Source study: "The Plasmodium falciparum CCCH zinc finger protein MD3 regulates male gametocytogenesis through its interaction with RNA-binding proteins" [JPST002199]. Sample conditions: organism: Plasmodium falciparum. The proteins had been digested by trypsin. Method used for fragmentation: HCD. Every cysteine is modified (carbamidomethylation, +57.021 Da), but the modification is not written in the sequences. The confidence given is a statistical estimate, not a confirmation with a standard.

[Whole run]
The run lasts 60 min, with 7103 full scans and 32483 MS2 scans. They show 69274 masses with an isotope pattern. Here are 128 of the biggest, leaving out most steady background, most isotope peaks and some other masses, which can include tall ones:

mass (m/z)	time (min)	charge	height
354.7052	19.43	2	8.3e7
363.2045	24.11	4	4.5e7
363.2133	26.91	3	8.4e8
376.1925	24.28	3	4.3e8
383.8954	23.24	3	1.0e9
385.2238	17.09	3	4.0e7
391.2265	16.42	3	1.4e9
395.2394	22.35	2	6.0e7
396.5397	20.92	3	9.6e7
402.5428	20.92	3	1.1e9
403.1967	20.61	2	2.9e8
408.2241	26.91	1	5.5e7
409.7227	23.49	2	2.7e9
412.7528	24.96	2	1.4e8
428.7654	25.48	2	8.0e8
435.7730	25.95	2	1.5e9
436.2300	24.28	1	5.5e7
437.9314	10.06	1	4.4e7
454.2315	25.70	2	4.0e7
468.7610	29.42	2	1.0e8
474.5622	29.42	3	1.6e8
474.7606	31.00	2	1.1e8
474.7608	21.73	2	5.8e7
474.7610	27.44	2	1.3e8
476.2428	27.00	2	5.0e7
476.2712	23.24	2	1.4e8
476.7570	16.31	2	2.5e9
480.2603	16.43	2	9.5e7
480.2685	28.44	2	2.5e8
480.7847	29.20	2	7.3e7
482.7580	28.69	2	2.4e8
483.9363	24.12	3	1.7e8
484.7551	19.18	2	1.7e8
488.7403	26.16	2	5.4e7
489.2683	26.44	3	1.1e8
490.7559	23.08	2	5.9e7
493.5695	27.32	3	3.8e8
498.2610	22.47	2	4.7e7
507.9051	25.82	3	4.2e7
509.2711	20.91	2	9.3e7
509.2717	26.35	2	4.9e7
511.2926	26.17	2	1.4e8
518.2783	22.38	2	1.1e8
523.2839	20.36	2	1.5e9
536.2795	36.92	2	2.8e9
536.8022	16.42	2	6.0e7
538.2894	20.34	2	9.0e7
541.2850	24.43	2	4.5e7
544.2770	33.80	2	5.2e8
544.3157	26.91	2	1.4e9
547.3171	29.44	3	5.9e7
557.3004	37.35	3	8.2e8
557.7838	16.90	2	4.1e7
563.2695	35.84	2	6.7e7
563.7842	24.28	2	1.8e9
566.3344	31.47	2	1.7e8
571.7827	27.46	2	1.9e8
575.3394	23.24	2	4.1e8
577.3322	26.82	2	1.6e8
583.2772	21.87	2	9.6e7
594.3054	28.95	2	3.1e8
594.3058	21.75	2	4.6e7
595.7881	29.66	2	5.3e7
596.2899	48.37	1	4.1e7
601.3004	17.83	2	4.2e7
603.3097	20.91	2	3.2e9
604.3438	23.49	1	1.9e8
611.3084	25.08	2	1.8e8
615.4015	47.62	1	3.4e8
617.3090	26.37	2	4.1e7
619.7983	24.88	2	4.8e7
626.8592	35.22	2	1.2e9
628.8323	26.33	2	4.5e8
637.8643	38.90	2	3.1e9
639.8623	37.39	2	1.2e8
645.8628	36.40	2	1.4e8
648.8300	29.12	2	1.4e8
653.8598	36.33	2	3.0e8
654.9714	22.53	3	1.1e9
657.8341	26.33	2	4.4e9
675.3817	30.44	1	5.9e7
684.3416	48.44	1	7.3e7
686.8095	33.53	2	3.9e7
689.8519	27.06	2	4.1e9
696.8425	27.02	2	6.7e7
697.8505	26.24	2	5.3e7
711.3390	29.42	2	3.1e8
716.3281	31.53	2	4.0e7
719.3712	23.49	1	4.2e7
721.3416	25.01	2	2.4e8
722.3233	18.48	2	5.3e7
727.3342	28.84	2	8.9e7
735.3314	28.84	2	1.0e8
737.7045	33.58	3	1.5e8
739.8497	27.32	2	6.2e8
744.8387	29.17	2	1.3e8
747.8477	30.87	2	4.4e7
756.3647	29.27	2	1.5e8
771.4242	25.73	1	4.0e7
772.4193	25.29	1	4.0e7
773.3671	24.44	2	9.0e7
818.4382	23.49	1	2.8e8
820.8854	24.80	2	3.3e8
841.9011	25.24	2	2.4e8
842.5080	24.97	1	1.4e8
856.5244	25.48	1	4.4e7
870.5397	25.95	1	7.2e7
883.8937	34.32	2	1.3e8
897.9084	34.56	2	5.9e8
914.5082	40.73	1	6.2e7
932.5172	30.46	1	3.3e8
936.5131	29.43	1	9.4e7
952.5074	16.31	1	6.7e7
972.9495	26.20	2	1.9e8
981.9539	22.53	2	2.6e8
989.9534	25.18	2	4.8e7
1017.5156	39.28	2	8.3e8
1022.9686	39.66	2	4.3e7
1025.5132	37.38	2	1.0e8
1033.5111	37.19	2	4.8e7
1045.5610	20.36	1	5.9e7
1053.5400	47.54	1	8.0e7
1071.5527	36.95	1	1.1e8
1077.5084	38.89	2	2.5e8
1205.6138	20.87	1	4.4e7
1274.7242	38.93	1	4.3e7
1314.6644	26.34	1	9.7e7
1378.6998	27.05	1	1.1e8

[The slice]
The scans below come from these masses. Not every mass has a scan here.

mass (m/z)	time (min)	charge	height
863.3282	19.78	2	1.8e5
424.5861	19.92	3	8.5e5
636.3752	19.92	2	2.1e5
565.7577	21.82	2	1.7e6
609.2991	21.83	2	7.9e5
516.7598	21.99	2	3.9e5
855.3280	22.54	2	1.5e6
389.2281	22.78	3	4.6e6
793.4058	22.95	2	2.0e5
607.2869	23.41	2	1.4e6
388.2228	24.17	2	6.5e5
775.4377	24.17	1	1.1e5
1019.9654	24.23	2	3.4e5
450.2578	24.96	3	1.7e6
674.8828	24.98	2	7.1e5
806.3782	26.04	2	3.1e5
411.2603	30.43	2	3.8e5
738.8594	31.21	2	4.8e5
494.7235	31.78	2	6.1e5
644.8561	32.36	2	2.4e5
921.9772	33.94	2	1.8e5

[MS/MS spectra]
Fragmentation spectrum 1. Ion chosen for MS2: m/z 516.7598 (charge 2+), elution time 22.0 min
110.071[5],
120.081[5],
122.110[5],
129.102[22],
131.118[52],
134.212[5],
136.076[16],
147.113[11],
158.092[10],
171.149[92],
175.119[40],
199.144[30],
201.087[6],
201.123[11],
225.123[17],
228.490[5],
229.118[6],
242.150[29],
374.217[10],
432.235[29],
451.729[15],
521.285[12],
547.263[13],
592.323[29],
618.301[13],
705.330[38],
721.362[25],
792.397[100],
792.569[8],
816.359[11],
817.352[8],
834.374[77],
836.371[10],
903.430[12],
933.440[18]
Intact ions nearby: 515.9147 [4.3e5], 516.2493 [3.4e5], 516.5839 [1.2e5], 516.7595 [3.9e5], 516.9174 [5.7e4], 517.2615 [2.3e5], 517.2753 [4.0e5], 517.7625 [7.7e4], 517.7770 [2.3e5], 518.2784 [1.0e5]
Matched peaks:
m/z 175.12: y_1 +R
m/z 432.24: y_3 +AW
m/z 547.26: y_4 +D
m/z 618.30: y_5 +A
m/z 705.33: y_6 +S
m/z 834.37: y_7 +E
m/z 933.44: y_8 +V
m/z 199.14: b_2 +VV
m/z 158.09: y_1-17
m/z 816.36: y_7-18
m/z 817.35: y_7-17
m/z 171.15: a_2
m/z 201.12: internal VE-28
m/z 229.12: internal VE
Peptide: VVESADAWR
How sure: very strong, 99%

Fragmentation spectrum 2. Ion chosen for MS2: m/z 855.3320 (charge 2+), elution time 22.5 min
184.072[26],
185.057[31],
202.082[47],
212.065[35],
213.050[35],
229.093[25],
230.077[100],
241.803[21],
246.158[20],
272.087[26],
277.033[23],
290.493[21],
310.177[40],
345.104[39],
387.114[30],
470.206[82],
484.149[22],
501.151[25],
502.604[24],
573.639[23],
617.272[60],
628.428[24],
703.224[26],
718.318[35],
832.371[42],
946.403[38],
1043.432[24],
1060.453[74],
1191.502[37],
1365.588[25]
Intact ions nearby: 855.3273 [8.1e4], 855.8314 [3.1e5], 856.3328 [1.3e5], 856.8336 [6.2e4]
Matched peaks:
m/z 310.18: y_2 +YK
m/z 470.21: y_3 +C
m/z 617.27: y_4 +F
m/z 718.32: y_5 +T
m/z 832.37: y_6 +N
m/z 946.40: y_7 +N
m/z 1060.45: y_8 +N
m/z 1191.50: y_9 +M
m/z 230.08: b_2 +ND
m/z 345.10: b_3 +D
m/z 1043.43: y_8-17
m/z 212.07: b_2-18
m/z 213.05: b_2-17
m/z 501.15: b_5-18
m/z 202.08: a_2
m/z 229.09: internal NN
Peptide: NDDSSMNNNTFCYK
How sure: very strong, 99%

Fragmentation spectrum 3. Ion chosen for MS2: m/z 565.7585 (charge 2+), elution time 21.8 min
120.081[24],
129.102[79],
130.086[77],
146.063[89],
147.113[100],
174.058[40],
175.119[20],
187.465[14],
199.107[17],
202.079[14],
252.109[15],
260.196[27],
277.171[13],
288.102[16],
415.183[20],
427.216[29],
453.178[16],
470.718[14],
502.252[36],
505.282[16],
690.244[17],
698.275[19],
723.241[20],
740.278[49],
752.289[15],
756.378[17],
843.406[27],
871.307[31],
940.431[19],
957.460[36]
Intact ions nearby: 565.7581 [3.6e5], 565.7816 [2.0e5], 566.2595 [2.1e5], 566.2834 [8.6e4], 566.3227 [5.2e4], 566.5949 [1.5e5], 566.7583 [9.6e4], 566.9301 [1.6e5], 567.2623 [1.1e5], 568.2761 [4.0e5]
Matched peaks:
m/z 147.11: y_1 +K
m/z 260.20: y_2 +L
m/z 505.28: y_4 +NM
m/z 756.38: y_6 +NH
m/z 843.41: y_7 +S
m/z 957.46: y_8 +N
m/z 174.06: b_1 +[Acetyl]-M
m/z 288.10: b_2 +N
m/z 740.28: b_6
m/z 871.31: b_7 +M
m/z 129.10: y_1-18
m/z 130.09: y_1-17
m/z 940.43: y_8-17
m/z 470.72: y_8-17^2
m/z 723.24: b_6-17
m/z 146.06: a_1
m/z 252.11: internal NH
Peptide: [Acetyl]-MNSNHNMLK
How sure: very strong, 99%

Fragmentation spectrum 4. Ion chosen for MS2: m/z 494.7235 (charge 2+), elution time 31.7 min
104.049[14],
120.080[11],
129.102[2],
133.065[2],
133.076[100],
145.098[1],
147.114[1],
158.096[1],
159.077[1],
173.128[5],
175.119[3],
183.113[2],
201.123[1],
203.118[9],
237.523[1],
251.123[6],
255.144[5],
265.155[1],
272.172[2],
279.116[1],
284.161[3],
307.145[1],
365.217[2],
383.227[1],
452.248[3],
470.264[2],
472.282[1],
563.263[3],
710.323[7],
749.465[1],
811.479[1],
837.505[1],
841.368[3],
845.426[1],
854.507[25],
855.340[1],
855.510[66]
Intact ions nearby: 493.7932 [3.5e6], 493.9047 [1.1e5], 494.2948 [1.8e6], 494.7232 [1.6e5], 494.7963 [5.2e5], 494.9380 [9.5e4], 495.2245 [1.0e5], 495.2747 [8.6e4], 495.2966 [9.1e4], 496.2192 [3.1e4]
Matched peaks:
m/z 175.12: y_1 +R
m/z 563.26: y_4 +MQE
m/z 710.32: y_5 +F
m/z 841.37: y_6 +M
m/z 279.12: b_2 +FM
m/z 251.12: a_2
m/z 120.08: imm(F)
Peptide: FMFMQER
How sure: moderate, 75%

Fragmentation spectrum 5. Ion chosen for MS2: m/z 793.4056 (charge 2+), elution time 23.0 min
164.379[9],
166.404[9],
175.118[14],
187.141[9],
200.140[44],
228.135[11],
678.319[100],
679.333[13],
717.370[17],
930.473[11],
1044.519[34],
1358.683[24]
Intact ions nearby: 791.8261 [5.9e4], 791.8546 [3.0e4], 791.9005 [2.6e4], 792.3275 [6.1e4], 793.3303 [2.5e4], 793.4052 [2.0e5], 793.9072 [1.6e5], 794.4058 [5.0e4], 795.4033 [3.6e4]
Matched peaks:
m/z 175.12: y_1 +R
m/z 717.37: y_6
m/z 930.47: y_8 +NV
m/z 1044.52: y_9 +N
m/z 1358.68: y_12 +SNI
m/z 228.14: b_2 +NI
m/z 200.14: a_2
Peptide: NISNINNVNSINNR
How sure: strong, 90%

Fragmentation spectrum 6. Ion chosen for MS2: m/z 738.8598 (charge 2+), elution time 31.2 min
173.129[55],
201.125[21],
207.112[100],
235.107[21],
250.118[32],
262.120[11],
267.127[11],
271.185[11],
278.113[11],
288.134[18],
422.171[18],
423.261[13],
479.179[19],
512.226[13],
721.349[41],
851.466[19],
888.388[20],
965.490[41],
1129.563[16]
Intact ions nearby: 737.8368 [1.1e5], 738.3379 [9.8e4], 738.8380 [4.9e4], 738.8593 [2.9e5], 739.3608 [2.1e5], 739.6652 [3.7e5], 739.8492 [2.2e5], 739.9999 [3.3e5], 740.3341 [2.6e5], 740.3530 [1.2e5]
Matched peaks:
m/z 423.26: y_3 +YLK
m/z 851.47: y_7
m/z 965.49: y_8 +N
m/z 235.11: b_2 +SF
m/z 721.35: y_6-17
m/z 207.11: a_2
m/z 250.12: internal NY-28
m/z 262.12: internal FN
m/z 278.11: internal NY
Peptide: SFNYNINSNYLK
How sure: strong, 90%

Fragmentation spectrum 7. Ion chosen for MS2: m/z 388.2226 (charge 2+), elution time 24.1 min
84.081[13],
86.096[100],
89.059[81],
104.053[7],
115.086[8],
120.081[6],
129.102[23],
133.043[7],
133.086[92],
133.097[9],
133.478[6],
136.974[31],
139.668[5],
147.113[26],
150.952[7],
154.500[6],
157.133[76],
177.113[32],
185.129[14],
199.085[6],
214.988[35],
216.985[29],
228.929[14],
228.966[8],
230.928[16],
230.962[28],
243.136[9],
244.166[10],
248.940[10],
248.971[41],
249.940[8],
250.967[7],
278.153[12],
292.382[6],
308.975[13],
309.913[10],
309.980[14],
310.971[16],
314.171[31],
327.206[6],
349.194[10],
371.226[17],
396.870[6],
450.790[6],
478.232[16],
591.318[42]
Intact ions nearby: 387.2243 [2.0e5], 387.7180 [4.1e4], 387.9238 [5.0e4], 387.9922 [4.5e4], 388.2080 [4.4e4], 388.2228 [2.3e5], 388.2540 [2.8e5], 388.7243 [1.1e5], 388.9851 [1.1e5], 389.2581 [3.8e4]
Matched peaks:
m/z 147.11: y_1 +K
m/z 278.15: y_2 +M
m/z 349.19: y_3 +A
m/z 478.23: y_4 +E
m/z 591.32: y_5 +I
m/z 185.13: b_2 +AI
m/z 129.10: y_1-18
m/z 157.13: a_2
m/z 314.17: internal IEA
m/z 84.08: imm(K-17)
m/z 86.10: imm(L/I)
m/z 104.05: imm(M)
Peptide: AIIEAMK
How sure: very strong, 98%

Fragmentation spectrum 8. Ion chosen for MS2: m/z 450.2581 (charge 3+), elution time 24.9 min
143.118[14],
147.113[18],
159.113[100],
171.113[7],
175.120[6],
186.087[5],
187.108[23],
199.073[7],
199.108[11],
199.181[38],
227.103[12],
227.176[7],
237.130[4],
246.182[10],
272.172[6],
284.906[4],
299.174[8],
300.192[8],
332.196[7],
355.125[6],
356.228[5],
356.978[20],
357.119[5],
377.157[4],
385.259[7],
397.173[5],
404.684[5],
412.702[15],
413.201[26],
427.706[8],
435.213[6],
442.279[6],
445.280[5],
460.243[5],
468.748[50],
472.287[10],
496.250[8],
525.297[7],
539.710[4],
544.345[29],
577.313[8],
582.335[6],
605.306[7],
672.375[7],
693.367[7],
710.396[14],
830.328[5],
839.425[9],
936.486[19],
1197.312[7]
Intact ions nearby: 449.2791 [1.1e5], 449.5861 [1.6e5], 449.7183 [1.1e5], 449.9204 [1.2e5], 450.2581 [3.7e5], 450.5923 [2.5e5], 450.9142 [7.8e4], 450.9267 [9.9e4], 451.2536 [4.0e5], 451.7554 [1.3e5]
Matched peaks:
m/z 147.11: y_1 +K
m/z 332.20: y_3 +NA
m/z 445.28: y_4 +L
m/z 582.34: y_5 +H
m/z 710.40: y_6 +Q
m/z 839.43: y_7 +E
m/z 936.49: y_8 +P
m/z 468.75: y_8^2
m/z 525.30: y_9^2 +L
m/z 187.11: b_2 +SV
m/z 300.19: b_3 +I
m/z 693.37: y_6-17
m/z 460.24: y_8-17^2
m/z 159.11: a_2
m/z 186.09: internal NA
m/z 199.11: internal PE-28
m/z 199.18: internal IL-28
m/z 227.10: internal PE
m/z 227.18: internal IL
m/z 299.17: internal LNA
m/z 605.31: internal PEQHL
Peptide: SVILPEQHLNAK
How sure: very strong, 99%

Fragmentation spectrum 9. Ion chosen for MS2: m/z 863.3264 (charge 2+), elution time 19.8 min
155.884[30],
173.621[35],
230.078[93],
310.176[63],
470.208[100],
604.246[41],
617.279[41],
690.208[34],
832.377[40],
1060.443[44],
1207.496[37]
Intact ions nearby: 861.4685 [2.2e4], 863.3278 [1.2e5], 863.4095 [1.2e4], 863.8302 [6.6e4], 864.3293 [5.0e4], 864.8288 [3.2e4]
Compared with scan 2, this peptide measures about 15.99 Da heavier. Shared peaks include that scan's b_2, y_2, y_3, y_4, y_6 and y_8. Moved by the same mass: scan 2's y_9 to 1207.50.
Matched peaks:
m/z 310.18: y_2 +YK
m/z 470.21: y_3 +C
m/z 617.28: y_4 +F
m/z 832.38: y_6 +NT
m/z 1060.44: y_8 +NN
m/z 1207.50: y_9 +M[Oxidation]
m/z 604.25: y_9^2
m/z 230.08: b_2 +ND
Peptide: NDDSSM[Oxidation]NNNTFCYK
How sure: very strong, 99%

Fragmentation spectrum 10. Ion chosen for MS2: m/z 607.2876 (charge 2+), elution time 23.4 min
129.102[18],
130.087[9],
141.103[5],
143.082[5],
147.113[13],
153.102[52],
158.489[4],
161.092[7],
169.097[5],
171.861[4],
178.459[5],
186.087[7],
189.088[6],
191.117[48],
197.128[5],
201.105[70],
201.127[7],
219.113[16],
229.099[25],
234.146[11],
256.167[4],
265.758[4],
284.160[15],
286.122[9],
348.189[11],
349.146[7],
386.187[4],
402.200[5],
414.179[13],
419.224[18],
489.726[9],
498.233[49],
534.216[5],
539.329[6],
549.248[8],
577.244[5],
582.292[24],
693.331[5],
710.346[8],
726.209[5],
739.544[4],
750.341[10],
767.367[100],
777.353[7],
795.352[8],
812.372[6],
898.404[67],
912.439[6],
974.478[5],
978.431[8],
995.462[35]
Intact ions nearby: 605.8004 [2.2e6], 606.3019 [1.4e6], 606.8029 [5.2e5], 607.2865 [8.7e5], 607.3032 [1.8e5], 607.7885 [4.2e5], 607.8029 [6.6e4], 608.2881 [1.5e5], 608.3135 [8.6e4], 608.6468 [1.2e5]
Matched peaks:
m/z 147.11: y_1 +K
m/z 234.15: y_2 +S
m/z 348.19: y_3 +N
m/z 419.22: y_4 +A
m/z 582.29: y_5 +Y
m/z 710.35: y_6 +Q
m/z 767.37: y_7 +G
m/z 898.40: y_8 +M
m/z 995.46: y_9 +P
m/z 498.23: y_9^2
m/z 219.11: b_2 +FA
m/z 795.35: b_7
m/z 129.10: y_1-18
m/z 130.09: y_1-17
m/z 402.20: y_4-17
m/z 693.33: y_6-17
m/z 750.34: y_7-17
m/z 978.43: y_9-17
m/z 489.73: y_9-17^2
m/z 201.11: b_2-18
m/z 191.12: a_2
m/z 141.10: internal AP-28
m/z 169.10: internal AP
m/z 186.09: internal GQ
m/z 229.10: internal PM
m/z 286.12: internal PMG
m/z 414.18: internal PMGQ
m/z 577.24: internal PMGQY
Peptide: FAPMGQYANSK
How sure: very strong, 99%

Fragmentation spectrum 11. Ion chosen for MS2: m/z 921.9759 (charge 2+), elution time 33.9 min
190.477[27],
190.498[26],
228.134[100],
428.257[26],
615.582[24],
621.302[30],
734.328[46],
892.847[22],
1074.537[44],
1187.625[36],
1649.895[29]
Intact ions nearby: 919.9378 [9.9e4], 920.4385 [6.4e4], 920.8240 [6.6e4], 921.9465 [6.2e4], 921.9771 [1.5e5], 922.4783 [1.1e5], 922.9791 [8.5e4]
Matched peaks:
m/z 734.33: y_6
m/z 1074.54: y_9 +VQL
m/z 1187.63: y_10 +L
m/z 228.13: b_2 +IN
Peptide: INLNNSLVQLNNNMNK
How sure: strong, 90%

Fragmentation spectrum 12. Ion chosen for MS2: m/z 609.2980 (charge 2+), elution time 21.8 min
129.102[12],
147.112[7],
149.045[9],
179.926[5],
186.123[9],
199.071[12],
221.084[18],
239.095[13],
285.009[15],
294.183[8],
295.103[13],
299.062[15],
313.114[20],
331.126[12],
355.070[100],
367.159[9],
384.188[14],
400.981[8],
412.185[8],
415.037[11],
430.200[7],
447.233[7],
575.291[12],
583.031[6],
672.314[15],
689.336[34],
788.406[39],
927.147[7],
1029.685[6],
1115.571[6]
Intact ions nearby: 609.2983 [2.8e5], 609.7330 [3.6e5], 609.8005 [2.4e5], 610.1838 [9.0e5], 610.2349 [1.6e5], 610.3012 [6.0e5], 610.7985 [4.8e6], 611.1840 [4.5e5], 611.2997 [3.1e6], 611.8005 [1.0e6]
Matched peaks:
m/z 147.11: y_1 +K
m/z 294.18: y_2 +F
m/z 447.23: y_3 +H[Oxidation]
m/z 575.29: y_4 +Q
m/z 689.34: y_5 +N
m/z 788.41: y_6 +V
m/z 331.13: b_3 +ESN
m/z 430.20: b_4 +V
m/z 129.10: y_1-18
m/z 672.31: y_5-17
m/z 199.07: b_2-18
m/z 313.11: b_3-18
m/z 412.19: b_4-18
Peptide: ESNVVNQH[Oxidation]FK
How sure: strong, 90%

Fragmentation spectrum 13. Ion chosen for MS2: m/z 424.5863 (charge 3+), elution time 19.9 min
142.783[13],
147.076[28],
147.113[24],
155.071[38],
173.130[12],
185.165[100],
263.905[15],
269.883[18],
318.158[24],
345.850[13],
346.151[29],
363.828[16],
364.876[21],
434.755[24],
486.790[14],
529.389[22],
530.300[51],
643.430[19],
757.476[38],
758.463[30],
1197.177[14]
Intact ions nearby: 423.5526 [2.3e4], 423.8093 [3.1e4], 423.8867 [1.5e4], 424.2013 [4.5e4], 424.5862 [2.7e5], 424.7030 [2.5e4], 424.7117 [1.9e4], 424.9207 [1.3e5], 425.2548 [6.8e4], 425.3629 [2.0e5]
Matched peaks:
m/z 147.11: y_1 +K
m/z 529.39: y_4 +ILR
m/z 643.43: y_5 +N
m/z 757.48: y_6 +N
m/z 486.79: y_8^2 +SQ
m/z 530.30: y_9^2 +S
m/z 434.76: y_7-17^2
m/z 185.17: a_2
Peptide: VISSQNNILRK
How sure: very strong, 99%

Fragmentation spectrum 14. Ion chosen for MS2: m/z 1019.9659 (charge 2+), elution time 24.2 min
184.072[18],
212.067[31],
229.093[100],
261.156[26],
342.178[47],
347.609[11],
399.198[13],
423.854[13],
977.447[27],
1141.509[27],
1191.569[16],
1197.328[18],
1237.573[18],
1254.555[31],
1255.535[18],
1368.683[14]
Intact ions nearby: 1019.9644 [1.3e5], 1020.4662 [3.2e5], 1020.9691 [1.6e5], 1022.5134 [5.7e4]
Matched peaks:
m/z 261.16: y_2 +NK
m/z 977.45: y_8
m/z 1254.56: y_10 +NY
m/z 229.09: b_2 +NN
m/z 342.18: b_3 +I
m/z 212.07: b_2-17
Peptide: NNITDNLNYNNNM[Oxidation]NINK
How sure: strong, 90%

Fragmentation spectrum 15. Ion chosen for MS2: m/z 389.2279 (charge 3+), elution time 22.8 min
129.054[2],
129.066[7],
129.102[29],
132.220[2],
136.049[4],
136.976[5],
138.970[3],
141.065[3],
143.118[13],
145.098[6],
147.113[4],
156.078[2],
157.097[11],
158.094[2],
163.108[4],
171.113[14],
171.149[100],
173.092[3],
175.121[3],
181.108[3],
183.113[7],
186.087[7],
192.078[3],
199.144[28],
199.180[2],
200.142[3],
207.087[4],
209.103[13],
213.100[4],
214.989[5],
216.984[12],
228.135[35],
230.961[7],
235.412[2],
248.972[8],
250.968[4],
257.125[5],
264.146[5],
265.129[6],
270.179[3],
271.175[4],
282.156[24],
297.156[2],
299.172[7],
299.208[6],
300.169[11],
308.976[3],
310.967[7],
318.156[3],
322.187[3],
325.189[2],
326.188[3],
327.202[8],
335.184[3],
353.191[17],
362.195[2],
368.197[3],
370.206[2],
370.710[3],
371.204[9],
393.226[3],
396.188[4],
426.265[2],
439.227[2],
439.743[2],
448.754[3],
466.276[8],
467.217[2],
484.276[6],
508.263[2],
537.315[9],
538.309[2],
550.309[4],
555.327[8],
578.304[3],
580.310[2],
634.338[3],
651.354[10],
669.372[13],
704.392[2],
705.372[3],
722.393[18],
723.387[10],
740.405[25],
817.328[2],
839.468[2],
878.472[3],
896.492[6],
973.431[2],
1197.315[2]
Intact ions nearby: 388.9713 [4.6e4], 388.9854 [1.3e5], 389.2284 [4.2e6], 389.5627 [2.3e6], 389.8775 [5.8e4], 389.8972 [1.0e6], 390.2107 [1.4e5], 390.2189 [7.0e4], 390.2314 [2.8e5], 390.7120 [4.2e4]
Matched peaks:
m/z 147.11: y_1 +K
m/z 300.17: y_2 +H[Oxidation]
m/z 371.20: y_3 +A
m/z 555.33: y_5 +AL
m/z 669.37: y_6 +N
m/z 335.18: y_6^2
m/z 740.41: y_7 +A
m/z 370.71: y_7^2
m/z 839.47: y_8 +V
m/z 896.49: y_9 +G
m/z 448.75: y_9^2
m/z 484.28: y_10^2 +A
m/z 199.14: b_2 +VV
m/z 270.18: b_3 +A
m/z 327.20: b_4 +G
m/z 426.27: b_5 +V
m/z 129.10: y_1-18
m/z 282.16: y_2-18
m/z 353.19: y_3-18
m/z 466.28: y_4-18
m/z 538.31: y_5-17
m/z 723.39: y_7-17
m/z 362.20: y_7-17^2
m/z 171.15: a_2
m/z 299.21: a_4
m/z 228.14: internal VAG
m/z 257.13: internal ANA
m/z 299.17: internal NAL
m/z 370.21: internal ANAL
Peptide: VVAGVANALAH[Oxidation]K
How sure: moderate, 75%

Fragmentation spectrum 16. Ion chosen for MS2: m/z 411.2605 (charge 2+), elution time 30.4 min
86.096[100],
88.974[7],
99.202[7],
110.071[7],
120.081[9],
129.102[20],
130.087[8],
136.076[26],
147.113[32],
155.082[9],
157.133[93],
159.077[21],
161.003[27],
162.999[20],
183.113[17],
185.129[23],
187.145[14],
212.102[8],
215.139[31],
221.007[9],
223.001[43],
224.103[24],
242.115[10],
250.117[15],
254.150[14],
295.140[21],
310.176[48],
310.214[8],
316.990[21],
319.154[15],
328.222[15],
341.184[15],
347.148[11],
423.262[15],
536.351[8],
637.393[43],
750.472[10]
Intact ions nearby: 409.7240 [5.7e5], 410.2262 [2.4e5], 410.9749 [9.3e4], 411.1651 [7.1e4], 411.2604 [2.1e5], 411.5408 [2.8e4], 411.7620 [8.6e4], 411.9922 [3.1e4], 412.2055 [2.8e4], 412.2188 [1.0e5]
Matched peaks:
m/z 147.11: y_1 +K
m/z 310.18: y_2 +Y
m/z 423.26: y_3 +I
m/z 536.35: y_4 +L
m/z 637.39: y_5 +T
m/z 750.47: y_6 +L
m/z 185.13: b_2 +AL
m/z 129.10: y_1-18
m/z 130.09: y_1-17
m/z 157.13: a_2
m/z 187.15: internal LT-28
m/z 215.14: internal LT
m/z 310.21: internal LTL-18
m/z 328.22: internal LTL
m/z 86.10: imm(L/I)
m/z 136.08: imm(Y)
Peptide: ALTLIYK
How sure: very strong, 99%

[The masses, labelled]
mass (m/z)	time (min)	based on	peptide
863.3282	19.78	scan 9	NDDSSM[Oxidation]NNNTFCYK
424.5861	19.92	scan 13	VISSQNNILRK
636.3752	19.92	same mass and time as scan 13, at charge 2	VISSQNNILRK
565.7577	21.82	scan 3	[Acetyl]-MNSNHNMLK
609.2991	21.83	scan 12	ESNVVNQH[Oxidation]FK
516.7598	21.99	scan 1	VVESADAWR
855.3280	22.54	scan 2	NDDSSMNNNTFCYK
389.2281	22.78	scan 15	VVAGVANALAH[Oxidation]K (uncertain)
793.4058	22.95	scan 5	NISNINNVNSINNR
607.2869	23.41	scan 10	FAPMGQYANSK
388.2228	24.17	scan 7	AIIEAMK
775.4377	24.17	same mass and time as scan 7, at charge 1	AIIEAMK
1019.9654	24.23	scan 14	NNITDNLNYNNNM[Oxidation]NINK
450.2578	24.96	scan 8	SVILPEQHLNAK
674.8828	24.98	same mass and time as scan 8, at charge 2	SVILPEQHLNAK
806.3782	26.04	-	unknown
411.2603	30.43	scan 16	ALTLIYK
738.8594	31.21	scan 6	SFNYNINSNYLK
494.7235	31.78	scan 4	FMFMQER (uncertain)
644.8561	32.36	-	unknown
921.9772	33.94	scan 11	INLNNSLVQLNNNMNK